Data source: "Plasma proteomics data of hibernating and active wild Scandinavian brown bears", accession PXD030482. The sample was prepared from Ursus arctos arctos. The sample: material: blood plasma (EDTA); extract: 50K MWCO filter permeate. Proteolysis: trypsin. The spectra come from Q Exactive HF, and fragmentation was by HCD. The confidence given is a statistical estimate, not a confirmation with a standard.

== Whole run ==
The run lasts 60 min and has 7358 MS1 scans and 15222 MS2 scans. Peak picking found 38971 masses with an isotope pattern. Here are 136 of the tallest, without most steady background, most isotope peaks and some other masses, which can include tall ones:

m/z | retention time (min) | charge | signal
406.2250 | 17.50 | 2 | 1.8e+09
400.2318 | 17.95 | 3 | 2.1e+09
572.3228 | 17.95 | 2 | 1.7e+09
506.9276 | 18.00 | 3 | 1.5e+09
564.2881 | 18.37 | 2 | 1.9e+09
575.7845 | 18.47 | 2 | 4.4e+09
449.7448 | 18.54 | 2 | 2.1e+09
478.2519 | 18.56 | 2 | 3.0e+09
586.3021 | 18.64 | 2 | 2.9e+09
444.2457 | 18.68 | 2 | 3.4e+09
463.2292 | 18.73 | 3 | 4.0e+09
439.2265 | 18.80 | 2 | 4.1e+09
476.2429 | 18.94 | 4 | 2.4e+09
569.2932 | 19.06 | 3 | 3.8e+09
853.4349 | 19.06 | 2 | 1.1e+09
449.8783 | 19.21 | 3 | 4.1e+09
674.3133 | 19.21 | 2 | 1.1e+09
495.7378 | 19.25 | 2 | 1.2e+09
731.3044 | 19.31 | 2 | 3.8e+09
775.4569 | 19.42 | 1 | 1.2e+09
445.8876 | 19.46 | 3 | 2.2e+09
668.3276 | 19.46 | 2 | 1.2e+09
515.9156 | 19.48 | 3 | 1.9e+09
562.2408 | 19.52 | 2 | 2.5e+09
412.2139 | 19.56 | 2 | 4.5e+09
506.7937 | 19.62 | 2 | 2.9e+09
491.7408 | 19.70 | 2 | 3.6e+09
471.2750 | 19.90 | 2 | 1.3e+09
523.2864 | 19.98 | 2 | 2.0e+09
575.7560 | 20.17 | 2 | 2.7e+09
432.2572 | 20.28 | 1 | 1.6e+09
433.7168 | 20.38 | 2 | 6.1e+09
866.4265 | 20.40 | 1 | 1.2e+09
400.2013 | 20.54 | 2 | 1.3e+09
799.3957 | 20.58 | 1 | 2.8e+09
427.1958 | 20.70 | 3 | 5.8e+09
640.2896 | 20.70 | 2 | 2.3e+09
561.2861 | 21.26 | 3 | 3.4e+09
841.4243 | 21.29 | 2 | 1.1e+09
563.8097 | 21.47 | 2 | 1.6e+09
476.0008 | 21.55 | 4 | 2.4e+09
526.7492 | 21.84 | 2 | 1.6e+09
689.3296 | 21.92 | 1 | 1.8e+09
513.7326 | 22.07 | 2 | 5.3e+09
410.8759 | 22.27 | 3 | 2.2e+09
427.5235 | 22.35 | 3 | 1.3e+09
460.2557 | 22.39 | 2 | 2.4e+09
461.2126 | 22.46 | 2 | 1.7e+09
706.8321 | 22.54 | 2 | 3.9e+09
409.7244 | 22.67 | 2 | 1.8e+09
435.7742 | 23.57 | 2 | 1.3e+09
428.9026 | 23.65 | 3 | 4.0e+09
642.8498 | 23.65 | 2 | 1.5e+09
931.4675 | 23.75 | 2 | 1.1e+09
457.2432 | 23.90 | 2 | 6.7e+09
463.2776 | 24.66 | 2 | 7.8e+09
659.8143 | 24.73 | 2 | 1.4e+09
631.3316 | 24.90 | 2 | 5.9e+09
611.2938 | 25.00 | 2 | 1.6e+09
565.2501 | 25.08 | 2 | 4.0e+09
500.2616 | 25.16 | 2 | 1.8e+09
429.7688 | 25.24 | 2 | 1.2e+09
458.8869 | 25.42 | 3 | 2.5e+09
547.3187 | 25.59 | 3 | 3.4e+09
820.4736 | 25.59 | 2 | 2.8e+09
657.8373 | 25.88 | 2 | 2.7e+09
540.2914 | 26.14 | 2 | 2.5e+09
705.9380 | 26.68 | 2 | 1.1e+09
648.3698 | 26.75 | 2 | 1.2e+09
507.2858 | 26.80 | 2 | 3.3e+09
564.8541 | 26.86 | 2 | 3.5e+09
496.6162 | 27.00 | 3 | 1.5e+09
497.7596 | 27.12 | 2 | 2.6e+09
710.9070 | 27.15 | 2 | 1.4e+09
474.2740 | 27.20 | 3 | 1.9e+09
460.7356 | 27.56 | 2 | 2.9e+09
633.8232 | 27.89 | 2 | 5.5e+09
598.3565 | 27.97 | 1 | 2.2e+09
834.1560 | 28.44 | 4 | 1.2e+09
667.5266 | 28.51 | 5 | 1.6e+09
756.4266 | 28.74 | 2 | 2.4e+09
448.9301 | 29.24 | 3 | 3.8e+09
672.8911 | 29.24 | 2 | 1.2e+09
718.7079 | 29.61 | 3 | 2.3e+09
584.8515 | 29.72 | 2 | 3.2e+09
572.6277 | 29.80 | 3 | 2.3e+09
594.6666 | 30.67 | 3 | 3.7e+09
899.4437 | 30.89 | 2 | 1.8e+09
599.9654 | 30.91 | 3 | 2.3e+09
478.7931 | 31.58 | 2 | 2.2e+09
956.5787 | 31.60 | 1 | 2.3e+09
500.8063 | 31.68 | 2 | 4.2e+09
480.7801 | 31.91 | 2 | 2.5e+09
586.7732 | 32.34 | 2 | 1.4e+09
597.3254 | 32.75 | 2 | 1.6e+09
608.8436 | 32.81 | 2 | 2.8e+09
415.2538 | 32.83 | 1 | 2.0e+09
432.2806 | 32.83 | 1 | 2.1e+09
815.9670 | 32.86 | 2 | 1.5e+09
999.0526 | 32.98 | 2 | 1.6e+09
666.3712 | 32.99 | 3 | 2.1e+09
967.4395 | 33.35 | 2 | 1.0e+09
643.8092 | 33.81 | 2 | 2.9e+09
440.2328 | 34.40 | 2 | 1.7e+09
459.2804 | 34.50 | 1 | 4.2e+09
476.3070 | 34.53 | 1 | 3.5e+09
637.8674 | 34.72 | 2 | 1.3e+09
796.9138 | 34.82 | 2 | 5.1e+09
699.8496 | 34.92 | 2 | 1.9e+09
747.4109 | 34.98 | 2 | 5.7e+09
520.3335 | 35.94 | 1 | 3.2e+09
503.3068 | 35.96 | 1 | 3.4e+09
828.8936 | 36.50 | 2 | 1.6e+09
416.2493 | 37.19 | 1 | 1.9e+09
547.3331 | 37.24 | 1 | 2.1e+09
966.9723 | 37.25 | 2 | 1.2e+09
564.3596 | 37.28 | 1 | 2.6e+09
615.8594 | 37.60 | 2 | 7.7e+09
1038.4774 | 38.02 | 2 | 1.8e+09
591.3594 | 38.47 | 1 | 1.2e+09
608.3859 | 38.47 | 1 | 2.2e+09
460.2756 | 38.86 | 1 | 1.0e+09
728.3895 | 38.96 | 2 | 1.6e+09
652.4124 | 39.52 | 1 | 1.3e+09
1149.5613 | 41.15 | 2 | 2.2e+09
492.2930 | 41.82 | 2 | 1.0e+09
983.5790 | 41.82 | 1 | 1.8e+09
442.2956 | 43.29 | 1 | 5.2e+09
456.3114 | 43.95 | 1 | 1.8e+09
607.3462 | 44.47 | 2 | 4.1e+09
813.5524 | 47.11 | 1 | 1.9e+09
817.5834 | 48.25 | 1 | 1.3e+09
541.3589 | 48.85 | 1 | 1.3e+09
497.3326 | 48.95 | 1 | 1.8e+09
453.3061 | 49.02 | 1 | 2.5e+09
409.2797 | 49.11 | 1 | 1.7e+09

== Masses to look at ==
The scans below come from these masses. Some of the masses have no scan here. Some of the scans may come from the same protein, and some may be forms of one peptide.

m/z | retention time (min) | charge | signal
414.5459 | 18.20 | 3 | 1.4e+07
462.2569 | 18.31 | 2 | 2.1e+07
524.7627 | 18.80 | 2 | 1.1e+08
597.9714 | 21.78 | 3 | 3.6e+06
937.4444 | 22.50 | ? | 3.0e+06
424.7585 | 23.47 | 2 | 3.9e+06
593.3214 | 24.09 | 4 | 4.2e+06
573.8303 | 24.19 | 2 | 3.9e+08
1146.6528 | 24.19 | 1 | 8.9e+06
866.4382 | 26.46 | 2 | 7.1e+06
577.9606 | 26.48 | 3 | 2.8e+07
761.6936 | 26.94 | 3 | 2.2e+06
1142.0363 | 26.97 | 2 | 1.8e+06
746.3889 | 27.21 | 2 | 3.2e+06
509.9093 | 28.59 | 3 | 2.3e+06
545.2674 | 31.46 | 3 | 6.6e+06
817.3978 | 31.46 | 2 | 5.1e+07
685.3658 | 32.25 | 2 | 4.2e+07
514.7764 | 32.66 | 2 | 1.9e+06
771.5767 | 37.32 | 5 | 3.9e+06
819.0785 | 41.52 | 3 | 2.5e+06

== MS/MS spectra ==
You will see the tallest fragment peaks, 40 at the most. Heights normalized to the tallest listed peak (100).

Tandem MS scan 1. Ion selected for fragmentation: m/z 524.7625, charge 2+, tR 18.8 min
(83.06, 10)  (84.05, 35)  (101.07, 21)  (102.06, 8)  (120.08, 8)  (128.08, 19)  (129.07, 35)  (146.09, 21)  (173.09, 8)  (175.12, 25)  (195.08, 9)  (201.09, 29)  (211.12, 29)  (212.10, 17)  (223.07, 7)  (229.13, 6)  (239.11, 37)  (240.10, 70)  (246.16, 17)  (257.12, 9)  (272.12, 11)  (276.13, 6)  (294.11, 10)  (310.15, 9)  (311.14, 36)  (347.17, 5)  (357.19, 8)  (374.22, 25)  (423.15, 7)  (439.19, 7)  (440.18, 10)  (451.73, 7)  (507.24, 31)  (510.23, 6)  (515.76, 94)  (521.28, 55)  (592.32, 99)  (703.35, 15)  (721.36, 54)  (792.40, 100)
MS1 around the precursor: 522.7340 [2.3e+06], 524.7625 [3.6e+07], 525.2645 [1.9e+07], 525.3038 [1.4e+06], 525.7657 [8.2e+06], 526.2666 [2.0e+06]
Ions assigned: 84.05 (imm(E-H2O)) | 101.07 (a1) | 102.06 (imm(E)) | 120.08 (imm(F)) | 173.09 (int. AE-CO) | 175.12 (y1) | 201.09 (int. AE) | 229.13 (a2) | 239.11 (b2-H2O) | 240.10 (b2-NH3) | 246.16 (y2) | 257.12 (b2) | 272.12 (int. AEA) | 276.13 (int. FQ) | 310.15 (b3-H2O) | 311.14 (b3-NH3) | 347.17 (int. AFQ) | 357.19 (y3-NH3) | 374.22 (y3) | 439.19 (b4-H2O) | 440.18 (b4-NH3) | 451.73 (y8-H2O++) | 510.23 (b5-H2O) | 515.76 (parent-H2O++) | 521.28 (y4) | 592.32 (y5) | 703.35 (y6-H2O) | 721.36 (y6) | 792.40 (y7)
Candidates:
  QQAEAFQAR (prob. 0.99)

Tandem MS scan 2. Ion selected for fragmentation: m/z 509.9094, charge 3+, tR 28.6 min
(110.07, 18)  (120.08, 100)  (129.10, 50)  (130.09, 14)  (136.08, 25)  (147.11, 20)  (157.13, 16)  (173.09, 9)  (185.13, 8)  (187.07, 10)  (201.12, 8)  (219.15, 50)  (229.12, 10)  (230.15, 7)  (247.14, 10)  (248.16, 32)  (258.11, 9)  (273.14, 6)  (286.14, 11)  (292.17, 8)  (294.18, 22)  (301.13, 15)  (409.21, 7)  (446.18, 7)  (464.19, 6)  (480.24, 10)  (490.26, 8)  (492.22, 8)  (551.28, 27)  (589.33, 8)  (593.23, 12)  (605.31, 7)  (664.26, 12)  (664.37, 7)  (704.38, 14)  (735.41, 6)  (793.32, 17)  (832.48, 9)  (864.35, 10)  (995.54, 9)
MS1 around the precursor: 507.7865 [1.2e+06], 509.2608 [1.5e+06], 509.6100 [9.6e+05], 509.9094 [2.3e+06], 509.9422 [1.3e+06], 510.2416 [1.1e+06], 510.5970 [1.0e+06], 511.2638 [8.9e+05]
Ions assigned: 110.07 (imm(H)) | 120.08 (imm(F)) | 129.10 (y1-H2O) | 130.09 (y1-NH3) | 136.08 (imm(Y)) | 147.11 (y1) | 157.13 (int. AL-CO) | 185.13 (int. AL) | 187.07 (int. AD) | 258.11 (int. AAD) | 273.14 (a2) | 294.18 (y2) | 301.13 (b2) | 409.21 (y3) | 446.18 (b3-H2O) | 464.19 (b3) | 480.24 (y4) | 551.28 (y5) | 593.23 (b4) | 664.37 (y6) | 735.41 (y7) | 793.32 (b6) | 864.35 (b7)
Candidates:
  HYYEAEALAADFK (prob. 0.99)
Apparently also in the isolation window: FVEGVYKVELDTK/3 at m/z 509.61, with 247.14 (b2) | 248.16 (y2) | 605.31 (y5) | 704.38 (y6) | 832.48 (y7) | 995.54 (y8)

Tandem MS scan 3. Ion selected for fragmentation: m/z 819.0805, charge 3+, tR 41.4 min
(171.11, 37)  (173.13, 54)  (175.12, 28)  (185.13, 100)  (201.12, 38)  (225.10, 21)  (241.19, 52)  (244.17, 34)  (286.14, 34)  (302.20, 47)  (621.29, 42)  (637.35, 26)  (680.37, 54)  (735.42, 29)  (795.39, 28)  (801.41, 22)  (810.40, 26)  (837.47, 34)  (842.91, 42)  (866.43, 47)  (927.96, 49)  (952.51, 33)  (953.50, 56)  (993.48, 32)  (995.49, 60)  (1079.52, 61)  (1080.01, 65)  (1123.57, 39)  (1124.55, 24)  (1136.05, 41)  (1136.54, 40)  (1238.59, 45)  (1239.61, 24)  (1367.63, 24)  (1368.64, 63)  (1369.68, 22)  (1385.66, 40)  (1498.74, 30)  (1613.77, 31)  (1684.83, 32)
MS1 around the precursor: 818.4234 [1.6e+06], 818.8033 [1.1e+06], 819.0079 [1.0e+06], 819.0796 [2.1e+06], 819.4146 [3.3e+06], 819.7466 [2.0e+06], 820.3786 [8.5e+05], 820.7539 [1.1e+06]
Ions assigned: 171.11 (int. LG) | 175.12 (y1) | 185.13 (b2) | 286.14 (int. LGD) | 680.37 (y6) | 795.39 (y7) | 842.91 (y15++) | 866.43 (y8) | 927.96 (y17++) | 993.48 (y18++) | 995.49 (y9) | 1079.52 (y20++) | 1123.57 (y10) | 1136.05 (y21++) | 1238.59 (y11) | 1368.64 (y12-NH3) | 1385.66 (y12) | 1498.74 (y13) | 1613.77 (y14) | 1684.83 (y15)
Candidates:
  AILGDMGIADLFDKEADFSGITR (prob. 0.99)

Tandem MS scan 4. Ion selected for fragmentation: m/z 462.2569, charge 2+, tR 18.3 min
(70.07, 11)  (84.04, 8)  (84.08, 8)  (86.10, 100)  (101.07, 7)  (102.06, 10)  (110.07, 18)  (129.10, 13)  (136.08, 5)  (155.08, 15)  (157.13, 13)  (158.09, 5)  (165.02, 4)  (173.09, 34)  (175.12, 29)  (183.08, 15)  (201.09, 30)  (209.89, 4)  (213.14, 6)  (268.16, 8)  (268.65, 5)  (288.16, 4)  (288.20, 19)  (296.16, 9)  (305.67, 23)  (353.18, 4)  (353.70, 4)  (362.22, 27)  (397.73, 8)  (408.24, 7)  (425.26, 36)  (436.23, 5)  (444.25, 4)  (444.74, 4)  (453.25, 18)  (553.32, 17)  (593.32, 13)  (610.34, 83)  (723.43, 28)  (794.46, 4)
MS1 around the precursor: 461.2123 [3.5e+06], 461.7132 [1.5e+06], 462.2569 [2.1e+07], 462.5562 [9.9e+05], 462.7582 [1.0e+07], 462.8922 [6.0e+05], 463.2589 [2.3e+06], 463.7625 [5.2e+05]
Ions assigned: 84.04 (imm(E-H2O)) | 86.10 (imm(L/I)) | 101.07 (imm(Q)) | 102.06 (a1) | 110.07 (imm(H)) | 158.09 (y1-NH3) | 173.09 (a2) | 175.12 (y1) | 183.08 (b2-H2O) | 201.09 (b2) | 268.65 (y4-NH3++) | 288.20 (y2) | 296.16 (b3-H2O) | 305.67 (y5++) | 353.18 (b4-H2O) | 353.70 (y6-NH3++) | 362.22 (y6++) | 397.73 (y7++) | 408.24 (y3-NH3) | 425.26 (y3) | 436.23 (int. LGQH) | 453.25 (parent-H2O++) | 553.32 (y4) | 593.32 (y5-NH3) | 610.34 (y5) | 723.43 (y6) | 794.46 (y7)
Candidates:
  EALGQHLR (prob. 0.99)

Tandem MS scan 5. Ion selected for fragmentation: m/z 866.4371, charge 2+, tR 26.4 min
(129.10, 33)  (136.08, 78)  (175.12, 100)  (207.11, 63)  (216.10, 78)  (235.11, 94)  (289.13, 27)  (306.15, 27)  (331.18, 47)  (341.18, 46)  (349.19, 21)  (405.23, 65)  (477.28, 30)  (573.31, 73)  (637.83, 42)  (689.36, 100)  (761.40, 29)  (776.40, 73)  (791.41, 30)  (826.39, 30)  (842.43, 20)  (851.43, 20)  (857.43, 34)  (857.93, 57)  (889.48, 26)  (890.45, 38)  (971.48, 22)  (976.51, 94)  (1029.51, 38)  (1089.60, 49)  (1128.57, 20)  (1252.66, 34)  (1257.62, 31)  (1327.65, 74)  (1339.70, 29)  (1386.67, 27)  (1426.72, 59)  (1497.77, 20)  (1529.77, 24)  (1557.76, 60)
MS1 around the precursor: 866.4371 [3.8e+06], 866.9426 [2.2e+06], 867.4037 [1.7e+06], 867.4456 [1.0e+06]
Ions assigned: 175.12 (y1) | 216.10 (b2) | 289.13 (y2-NH3) | 405.23 (y3) | 573.31 (y9++) | 637.83 (y10++) | 761.40 (y6) | 842.43 (b7) | 857.43 (parent-H2O++) | 857.93 (parent-NH3++) | 890.45 (y7) | 971.48 (b8) | 1029.51 (y8-NH3) | 1257.62 (y10-NH3) | 1327.65 (b11) | 1386.67 (y11-NH3) | 1426.72 (b12) | 1529.77 (a13) | 1557.76 (b13)
Candidates:
  SQLEEVREQVEVMR (prob. 0.99)

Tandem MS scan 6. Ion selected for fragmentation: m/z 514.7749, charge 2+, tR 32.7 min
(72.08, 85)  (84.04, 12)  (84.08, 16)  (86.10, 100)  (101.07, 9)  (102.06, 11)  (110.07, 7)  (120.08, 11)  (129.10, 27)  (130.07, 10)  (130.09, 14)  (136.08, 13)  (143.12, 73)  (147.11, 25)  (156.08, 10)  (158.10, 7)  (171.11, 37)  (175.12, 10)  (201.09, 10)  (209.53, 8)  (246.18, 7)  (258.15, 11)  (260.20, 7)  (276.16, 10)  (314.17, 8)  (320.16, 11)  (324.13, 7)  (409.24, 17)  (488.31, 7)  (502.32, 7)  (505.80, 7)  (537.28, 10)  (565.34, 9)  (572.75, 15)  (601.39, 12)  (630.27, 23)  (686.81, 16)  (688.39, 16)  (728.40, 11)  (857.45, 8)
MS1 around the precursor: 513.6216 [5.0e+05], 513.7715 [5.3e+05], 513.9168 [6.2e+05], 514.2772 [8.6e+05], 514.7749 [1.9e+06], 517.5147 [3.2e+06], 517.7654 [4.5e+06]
Ions assigned: 72.08 (imm(V)) | 84.04 (imm(E-H2O)) | 84.08 (imm(K-NH3)) | 86.10 (imm(L/I)) | 101.07 (imm(Q)) | 102.06 (imm(E)) | 129.10 (y1-H2O) | 130.09 (y1-NH3) | 147.11 (y1) | 258.15 (y2-H2O) | 276.16 (y2) | 314.17 (int. AEL) | 324.13 (b2-NH3) | 488.31 (y4) | 688.39 (y6) | 857.45 (y7-NH3)
Candidates:
  [Delta:H(2)C(2)]-QWAELVEK (prob. 0.80)
  VAEYGVYVK at M+1 (prob. 0.15)
The fragments do not clearly separate these candidates.

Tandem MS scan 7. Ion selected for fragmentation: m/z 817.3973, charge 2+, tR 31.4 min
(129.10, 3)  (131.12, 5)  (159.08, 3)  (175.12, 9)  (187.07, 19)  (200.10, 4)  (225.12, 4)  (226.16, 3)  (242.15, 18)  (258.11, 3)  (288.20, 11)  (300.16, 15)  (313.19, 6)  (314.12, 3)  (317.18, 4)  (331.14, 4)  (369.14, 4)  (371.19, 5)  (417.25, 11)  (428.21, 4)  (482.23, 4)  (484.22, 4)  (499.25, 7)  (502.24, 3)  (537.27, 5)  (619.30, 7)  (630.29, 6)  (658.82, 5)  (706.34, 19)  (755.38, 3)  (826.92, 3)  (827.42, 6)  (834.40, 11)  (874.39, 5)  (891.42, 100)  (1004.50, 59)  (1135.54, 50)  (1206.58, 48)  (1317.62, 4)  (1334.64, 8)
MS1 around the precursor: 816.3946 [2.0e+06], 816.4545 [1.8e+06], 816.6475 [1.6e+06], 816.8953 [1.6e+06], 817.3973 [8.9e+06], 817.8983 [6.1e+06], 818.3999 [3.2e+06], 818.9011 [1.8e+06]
Ions assigned: 159.08 (a2) | 175.12 (y1) | 187.07 (b2) | 200.10 (int. QA) | 242.15 (int. LQ) | 288.20 (y2) | 300.16 (b3) | 313.19 (int. LQA) | 331.14 (int. QAM) | 371.19 (int. ELQ) | 417.25 (y3) | 428.21 (b4) | 482.23 (b5-NH3) | 499.25 (b5) | 619.30 (y5) | 630.29 (b6) | 658.82 (y12-H2O++) | 706.34 (y6) | 834.40 (y7) | 874.39 (y8-NH3) | 891.42 (y8) | 1004.50 (y9) | 1135.54 (y10) | 1206.58 (y11) | 1317.62 (y12-NH3) | 1334.64 (y12)
Candidates:
  GELQAMLGQSSDELR (prob. 0.99)

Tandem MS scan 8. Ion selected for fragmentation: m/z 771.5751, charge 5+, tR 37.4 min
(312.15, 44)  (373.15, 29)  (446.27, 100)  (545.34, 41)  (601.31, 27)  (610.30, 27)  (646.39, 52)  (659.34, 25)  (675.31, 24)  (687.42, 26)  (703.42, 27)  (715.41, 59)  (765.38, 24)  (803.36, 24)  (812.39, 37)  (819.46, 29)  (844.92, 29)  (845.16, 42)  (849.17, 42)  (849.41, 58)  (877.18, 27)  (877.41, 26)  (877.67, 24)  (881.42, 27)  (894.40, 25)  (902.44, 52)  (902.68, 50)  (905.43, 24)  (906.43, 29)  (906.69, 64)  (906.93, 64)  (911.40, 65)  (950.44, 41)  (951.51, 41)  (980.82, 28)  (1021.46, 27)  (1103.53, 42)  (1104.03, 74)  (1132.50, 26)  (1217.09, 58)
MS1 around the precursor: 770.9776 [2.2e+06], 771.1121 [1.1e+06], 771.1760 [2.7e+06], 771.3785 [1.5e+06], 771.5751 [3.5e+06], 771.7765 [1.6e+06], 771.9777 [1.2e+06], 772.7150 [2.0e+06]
Ions assigned: nothing assigned
Candidates: not identified

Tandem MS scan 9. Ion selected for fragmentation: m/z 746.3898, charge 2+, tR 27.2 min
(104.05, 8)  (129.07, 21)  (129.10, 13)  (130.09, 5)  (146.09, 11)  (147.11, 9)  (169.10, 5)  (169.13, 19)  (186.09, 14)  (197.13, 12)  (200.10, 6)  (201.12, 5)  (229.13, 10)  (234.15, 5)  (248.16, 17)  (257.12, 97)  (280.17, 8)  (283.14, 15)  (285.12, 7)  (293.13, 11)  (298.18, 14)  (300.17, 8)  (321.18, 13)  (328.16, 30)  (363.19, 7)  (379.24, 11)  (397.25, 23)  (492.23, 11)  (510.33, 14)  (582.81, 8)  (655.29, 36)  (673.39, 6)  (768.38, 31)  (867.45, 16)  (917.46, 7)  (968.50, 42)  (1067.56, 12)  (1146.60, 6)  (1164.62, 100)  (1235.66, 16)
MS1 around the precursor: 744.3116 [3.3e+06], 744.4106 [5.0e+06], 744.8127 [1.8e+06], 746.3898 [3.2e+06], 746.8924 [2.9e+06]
Ions assigned: 129.07 (b2) | 169.10 (int. AP) | 169.13 (int. PV-CO) | 186.09 (int. GQ) | 197.13 (int. PV) | 200.10 (int. QA) | 201.12 (int. VT) | 229.13 (a3) | 257.12 (b3) | 280.17 (int. PVT-H2O) | 298.18 (int. PVT) | 300.17 (a4) | 328.16 (b4) | 397.25 (int. PVTV) | 492.23 (y4) | 510.33 (int. PVTVI) | 582.81 (y10++) | 655.29 (y5) | 673.39 (int. PVTVIY) | 768.38 (y6) | 867.45 (y7) | 968.50 (y8) | 1067.56 (y9) | 1146.60 (y10-H2O) | 1164.62 (y10) | 1235.66 (y11)
Candidates:
  AGQAPVTVIYKDTE (prob. 0.99)

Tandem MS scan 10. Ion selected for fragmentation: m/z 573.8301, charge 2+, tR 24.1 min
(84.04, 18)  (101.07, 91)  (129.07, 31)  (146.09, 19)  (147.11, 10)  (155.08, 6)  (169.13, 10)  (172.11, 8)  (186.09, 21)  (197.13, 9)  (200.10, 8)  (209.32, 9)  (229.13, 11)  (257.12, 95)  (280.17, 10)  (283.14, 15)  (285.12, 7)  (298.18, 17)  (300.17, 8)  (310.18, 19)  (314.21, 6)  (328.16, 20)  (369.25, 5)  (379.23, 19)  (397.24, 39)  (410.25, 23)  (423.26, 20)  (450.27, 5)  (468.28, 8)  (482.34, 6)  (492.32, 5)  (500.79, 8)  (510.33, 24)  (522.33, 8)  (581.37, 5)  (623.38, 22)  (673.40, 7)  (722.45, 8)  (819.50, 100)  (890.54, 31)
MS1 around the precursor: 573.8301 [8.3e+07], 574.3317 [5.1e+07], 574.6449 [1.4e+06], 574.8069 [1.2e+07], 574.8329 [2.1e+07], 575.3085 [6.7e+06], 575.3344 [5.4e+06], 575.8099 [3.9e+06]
Relative to scan 9, this peptide measures about 345.12 Da lighter. Shared peaks include scan 9's b2, b3 and b4. Shifted by that mass: scan 9's y4 to 147.11 (y1 here), y5 to 310.18 (y2 here), y6 to 423.26 (y3 here), y7 to 522.33 (y4 here), y8 to 623.38 (y5 here).
Ions assigned: 84.04 (imm(Q-NH3)) | 101.07 (a2) | 129.07 (b2) | 147.11 (y1) | 169.13 (int. PV-CO) | 172.11 (int. QA-CO) | 186.09 (int. GQ) | 197.13 (int. PV) | 200.10 (int. QA) | 229.13 (a3) | 257.12 (b3) | 280.17 (int. PVT-H2O) | 298.18 (int. PVT) | 300.17 (a4) | 310.18 (y2) | 314.21 (int. TVI) | 328.16 (b4) | 397.24 (int. PVTV) | 410.25 (y7++) | 423.26 (y3) | 500.79 (y9-H2O++) | 510.33 (int. PVTVI) | 522.33 (y4) | 623.38 (y5) | 722.45 (y6) | 819.50 (y7) | 890.54 (y8)
Candidates:
  AGQAPVTVIYK (prob. 0.99)

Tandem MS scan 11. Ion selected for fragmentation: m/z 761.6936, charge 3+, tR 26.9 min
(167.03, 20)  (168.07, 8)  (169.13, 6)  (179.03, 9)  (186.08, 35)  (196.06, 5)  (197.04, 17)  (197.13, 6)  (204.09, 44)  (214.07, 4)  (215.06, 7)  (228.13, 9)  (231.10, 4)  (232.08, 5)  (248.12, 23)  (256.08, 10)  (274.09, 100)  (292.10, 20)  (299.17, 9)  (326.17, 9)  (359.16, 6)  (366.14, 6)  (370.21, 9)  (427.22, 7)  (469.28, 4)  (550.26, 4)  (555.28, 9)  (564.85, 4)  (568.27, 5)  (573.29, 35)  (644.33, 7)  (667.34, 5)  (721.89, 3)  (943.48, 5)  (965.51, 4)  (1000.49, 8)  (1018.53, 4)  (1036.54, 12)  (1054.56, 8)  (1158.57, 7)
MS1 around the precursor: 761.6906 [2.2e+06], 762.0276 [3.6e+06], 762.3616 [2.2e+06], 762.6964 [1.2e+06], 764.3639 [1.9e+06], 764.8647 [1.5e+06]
Ions assigned: nothing assigned
Candidates: no confident match

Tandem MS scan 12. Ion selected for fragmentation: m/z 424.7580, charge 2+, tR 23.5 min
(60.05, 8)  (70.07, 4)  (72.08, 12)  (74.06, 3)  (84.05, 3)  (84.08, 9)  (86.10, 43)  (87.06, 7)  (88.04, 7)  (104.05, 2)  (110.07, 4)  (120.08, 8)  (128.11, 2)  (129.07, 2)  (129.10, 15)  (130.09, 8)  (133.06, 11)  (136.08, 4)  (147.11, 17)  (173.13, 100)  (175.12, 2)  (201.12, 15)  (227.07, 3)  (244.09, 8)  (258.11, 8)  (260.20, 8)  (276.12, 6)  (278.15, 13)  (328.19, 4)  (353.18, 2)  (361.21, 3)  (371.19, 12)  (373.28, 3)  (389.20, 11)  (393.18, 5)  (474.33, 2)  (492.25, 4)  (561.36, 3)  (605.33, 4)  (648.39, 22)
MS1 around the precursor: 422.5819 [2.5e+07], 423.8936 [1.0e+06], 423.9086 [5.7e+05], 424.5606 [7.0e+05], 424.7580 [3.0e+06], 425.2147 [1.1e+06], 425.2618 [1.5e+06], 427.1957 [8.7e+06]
Ions assigned: 60.05 (imm(S)) | 72.08 (imm(V)) | 74.06 (a1) | 84.08 (imm(K-NH3)) | 86.10 (imm(L/I)) | 129.10 (y1-H2O) | 130.09 (y1-NH3) | 147.11 (y1) | 173.13 (a2) | 201.12 (b2) | 260.20 (y2) | 361.21 (a4) | 371.19 (b4-H2O) | 389.20 (b4) | 648.39 (y6)
Candidates:
  TVTSLSIK (prob. 0.35)

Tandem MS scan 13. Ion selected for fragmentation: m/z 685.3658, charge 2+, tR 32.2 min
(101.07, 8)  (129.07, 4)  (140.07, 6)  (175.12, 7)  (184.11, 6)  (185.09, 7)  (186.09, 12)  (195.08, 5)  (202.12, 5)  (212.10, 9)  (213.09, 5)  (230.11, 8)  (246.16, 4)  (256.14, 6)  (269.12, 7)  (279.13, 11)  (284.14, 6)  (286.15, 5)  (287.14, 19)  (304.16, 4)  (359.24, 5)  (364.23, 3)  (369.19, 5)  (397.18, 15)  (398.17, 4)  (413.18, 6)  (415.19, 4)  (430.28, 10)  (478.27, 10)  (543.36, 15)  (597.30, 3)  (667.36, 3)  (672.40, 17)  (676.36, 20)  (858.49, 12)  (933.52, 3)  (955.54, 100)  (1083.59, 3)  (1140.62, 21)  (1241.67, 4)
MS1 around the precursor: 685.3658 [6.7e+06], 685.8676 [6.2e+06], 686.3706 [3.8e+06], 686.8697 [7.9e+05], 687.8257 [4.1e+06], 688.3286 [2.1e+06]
Ions assigned: 101.07 (a1) | 175.12 (y1) | 186.09 (int. GQ) | 202.12 (a2) | 212.10 (b2-H2O) | 213.09 (b2-NH3) | 230.11 (b2) | 246.16 (y2) | 256.14 (int. PW-CO) | 269.12 (b3-H2O) | 284.14 (int. PW) | 287.14 (b3) | 359.24 (y3) | 397.18 (b4-H2O) | 398.17 (b4-NH3) | 413.18 (int. PWE) | 415.19 (b4) | 430.28 (y4) | 478.27 (y8++) | 543.36 (y5) | 597.30 (int. PWELA) | 672.40 (y6) | 676.36 (parent-H2O++) | 858.49 (y7) | 955.54 (y8) | 1083.59 (y9) | 1140.62 (y10) | 1241.67 (y11)
Candidates:
  QTGQPWELALAR (prob. 0.99)

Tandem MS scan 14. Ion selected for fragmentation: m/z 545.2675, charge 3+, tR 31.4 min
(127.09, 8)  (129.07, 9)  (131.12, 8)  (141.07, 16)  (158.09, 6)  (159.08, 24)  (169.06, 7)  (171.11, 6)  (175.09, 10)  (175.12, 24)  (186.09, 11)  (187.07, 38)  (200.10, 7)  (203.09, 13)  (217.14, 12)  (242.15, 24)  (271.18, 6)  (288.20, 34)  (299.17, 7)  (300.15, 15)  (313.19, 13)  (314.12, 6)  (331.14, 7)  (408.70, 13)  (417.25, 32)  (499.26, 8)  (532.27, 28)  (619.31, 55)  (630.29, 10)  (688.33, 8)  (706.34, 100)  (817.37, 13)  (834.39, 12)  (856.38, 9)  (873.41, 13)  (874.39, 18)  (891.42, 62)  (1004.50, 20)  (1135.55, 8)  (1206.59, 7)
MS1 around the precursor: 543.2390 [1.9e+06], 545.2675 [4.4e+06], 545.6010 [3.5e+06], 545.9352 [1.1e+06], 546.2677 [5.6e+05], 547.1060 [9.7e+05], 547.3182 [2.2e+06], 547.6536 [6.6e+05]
Same neutral mass as scan 7, in a different charge state and at about the same time. Shared peaks include scan 7's y3, y5, y6, y7, y8, y9, y10 and y11.
Ions assigned: 158.09 (y1-NH3) | 159.08 (a2) | 169.06 (b2-H2O) | 171.11 (int. LG) | 175.09 (int. AM-CO) | 175.12 (y1) | 186.09 (int. GQ) | 187.07 (b2) | 200.10 (int. QA) | 203.09 (int. AM) | 242.15 (int. LQ) | 271.18 (y2-NH3) | 288.20 (y2) | 299.17 (int. LGQ) | 300.15 (b3) | 313.19 (int. LQA) | 331.14 (int. QAM) | 408.70 (y7-H2O++) | 417.25 (y3) | 499.26 (b5) | 532.27 (y4) | 619.31 (y5) | 630.29 (b6) | 688.33 (y6-H2O) | 706.34 (y6) | 817.37 (y7-NH3) | 834.39 (y7) | 873.41 (y8-H2O) | 874.39 (y8-NH3) | 891.42 (y8) | 1004.50 (y9) | 1135.55 (y10) | 1206.59 (y11)
Candidates:
  GELQAMLGQSSDELR (prob. 0.99)

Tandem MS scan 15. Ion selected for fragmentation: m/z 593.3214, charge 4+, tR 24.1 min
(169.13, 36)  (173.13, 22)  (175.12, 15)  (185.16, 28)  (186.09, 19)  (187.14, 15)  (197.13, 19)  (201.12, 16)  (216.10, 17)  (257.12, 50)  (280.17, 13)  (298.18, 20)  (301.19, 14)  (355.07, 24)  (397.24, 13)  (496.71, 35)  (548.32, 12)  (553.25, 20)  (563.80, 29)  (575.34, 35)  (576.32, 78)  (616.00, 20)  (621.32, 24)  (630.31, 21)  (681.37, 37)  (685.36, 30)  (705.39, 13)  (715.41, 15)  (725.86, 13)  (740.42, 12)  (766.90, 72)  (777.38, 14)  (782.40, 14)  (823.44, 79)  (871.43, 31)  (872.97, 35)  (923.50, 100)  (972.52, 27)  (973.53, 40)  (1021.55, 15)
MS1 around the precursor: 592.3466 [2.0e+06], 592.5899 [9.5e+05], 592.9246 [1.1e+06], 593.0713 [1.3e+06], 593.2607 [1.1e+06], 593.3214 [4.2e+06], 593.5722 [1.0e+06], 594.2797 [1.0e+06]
Ions assigned: 169.13 (int. PV-CO) | 173.13 (int. VT-CO) | 175.12 (y1) | 186.09 (int. GQ) | 197.13 (int. PV) | 201.12 (int. VT) | 257.12 (b3) | 280.17 (int. PVT-H2O) | 298.18 (int. PVT) | 397.24 (int. PVTV) | 563.80 (y10++) | 616.00 (y16+++) | 621.32 (y11++) | 681.37 (y18+++) | 685.36 (y12++) | 766.90 (y13++) | 823.44 (y14++) | 872.97 (y15++) | 923.50 (y16++) | 1021.55 (y18++)
Candidates:
  AGQAPVTVIYKDTERPSGIPNR at M+1 (prob. 0.99)

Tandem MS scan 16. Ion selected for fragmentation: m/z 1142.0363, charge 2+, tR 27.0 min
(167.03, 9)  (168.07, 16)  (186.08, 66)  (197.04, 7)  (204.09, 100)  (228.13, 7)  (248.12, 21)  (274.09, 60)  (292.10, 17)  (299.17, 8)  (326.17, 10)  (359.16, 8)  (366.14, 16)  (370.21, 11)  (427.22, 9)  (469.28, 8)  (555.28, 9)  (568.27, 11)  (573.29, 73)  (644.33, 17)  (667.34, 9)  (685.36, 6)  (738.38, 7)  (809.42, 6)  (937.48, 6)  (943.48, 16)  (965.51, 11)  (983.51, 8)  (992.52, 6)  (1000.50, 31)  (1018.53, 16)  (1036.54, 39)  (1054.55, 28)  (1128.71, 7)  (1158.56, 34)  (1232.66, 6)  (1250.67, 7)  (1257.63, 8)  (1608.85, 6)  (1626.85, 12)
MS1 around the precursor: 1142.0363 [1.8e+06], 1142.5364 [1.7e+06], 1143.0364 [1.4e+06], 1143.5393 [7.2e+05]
Ions assigned: 168.07 (ox HexNAc-2H2O) | 186.08 (ox HexNAc-H2O) | 204.09 (ox HexNAc) | 228.13 (b2) | 248.12 (y2) | 274.09 (ox NeuAc-H2O) | 292.10 (ox NeuAc) | 299.17 (b3) | 326.17 (int. PVE) | 359.16 (y3-H2O) | 366.14 (ox HexHexNAc) | 370.21 (b4) | 427.22 (int. PVET) | 469.28 (b5) | 555.28 (y5-H2O) | 573.29 (y5) | 644.33 (y6) | 667.34 (b8-NH3) | 943.48 (y9) | 965.51 (b11-H2O) | 983.51 (b11) | 1000.50 (y10) | 1036.54 (b12-H2O) | 1054.55 (b12) | 1158.56 (y12) | 1232.66 (b14-H2O) | 1250.67 (b14) | 1257.63 (y13) | 1626.85 (Y0)
Candidates:
  VQAAVGTGPTTAPVETQ with O-linked sugar of composition HexNAc1Hex1NeuAc1 (+656.228 Da) (unlocalised) (prob. 0.90)

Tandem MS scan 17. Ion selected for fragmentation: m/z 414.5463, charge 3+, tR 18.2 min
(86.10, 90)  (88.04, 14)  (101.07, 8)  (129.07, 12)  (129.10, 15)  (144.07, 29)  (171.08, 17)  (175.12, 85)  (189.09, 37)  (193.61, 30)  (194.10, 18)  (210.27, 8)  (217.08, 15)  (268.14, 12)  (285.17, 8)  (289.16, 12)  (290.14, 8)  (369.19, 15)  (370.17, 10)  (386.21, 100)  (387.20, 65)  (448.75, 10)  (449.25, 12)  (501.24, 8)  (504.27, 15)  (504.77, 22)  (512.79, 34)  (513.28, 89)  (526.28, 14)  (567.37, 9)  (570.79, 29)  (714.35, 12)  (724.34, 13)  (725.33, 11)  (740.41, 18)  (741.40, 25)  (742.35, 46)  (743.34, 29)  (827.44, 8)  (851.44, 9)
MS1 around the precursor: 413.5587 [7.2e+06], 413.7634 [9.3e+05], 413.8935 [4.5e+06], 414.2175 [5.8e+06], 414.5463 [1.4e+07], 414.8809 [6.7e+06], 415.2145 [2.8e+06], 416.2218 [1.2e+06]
Ions assigned: 86.10 (imm(L/I)) | 88.04 (a1) | 175.12 (y1) | 189.09 (a2) | 193.61 (y3++) | 217.08 (b2) | 289.16 (y2) | 369.19 (y3-NH3) | 386.21 (y3) | 387.20 (int. TER) | 448.75 (y8++) | 504.27 (y9-H2O++) | 504.77 (y9-NH3++) | 513.28 (y9++) | 725.33 (b7-H2O) | 740.41 (y7)
Candidates:
  DTERPSGIPNR (prob. 0.98)

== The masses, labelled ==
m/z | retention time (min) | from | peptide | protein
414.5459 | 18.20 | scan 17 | DTERPSGIPNR | Ig-like domain-containing protein (A0A452SXG8)
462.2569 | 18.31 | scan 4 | EALGQHLR | APOE
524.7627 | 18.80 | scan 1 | QQAEAFQAR | APOE
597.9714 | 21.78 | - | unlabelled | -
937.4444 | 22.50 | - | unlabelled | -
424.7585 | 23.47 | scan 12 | TVTSLSIK (only a guess) | -
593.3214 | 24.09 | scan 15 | AGQAPVTVIYKDTERPSGIPNR at M+1 | Ig-like domain-containing protein (A0A452SXG8)
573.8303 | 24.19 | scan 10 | AGQAPVTVIYK | Ig-like domain-containing protein (A0A452SXG8)
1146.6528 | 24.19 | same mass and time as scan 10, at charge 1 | AGQAPVTVIYK | Ig-like domain-containing protein (A0A452SXG8)
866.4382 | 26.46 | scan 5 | SQLEEVREQVEVMR | APOE
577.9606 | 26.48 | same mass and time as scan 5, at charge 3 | SQLEEVREQVEVMR | APOE
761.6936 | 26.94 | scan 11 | unlabelled | -
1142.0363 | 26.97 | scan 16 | VQAAVGTGPTTAPVETQ with O-linked sugar of composition HexNAc1Hex1NeuAc1 (+656.228 Da); the site is not settled | APOE
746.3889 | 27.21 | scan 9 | AGQAPVTVIYKDTE | Ig-like domain-containing protein (A0A452SXG8)
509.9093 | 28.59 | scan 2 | HYYEAEALAADFK | Serpina6
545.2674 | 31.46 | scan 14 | GELQAMLGQSSDELR | APOE
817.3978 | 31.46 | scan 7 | GELQAMLGQSSDELR | APOE
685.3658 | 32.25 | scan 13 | QTGQPWELALAR | APOE
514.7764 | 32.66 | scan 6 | [Delta:H(2)C(2)]-QWAELVEK (uncertain) | APOE, if the peptide is right
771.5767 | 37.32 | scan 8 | unlabelled | -
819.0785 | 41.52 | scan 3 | AILGDMGIADLFDKEADFSGITR | Serpina6

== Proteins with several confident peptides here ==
- Scans 1, 4, 5, 7, 13, 14 and 16: 6 peptides of Apolipoprotein E (APOE, A0A384BKM2, Ursus maritimus). These scans cover residues 45-56, 144-158, 232-239, 251-264, 276-284 and 307-323 of its 323 residues. Scan 6 may belong here too.
- Scans 2 and 3: 2 peptides of Corticosteroid-binding globulin (Serpina6, B2D1U1, Ursus arctos). These scans cover residues 149-161 and 314-336 of its 405 residues.
- Scans 9, 10, 15 and 17: 4 peptides of Ig-like domain-containing protein (A0A452SXG8, Ursus maritimus). These scans cover residues 58-79 of its 194 residues.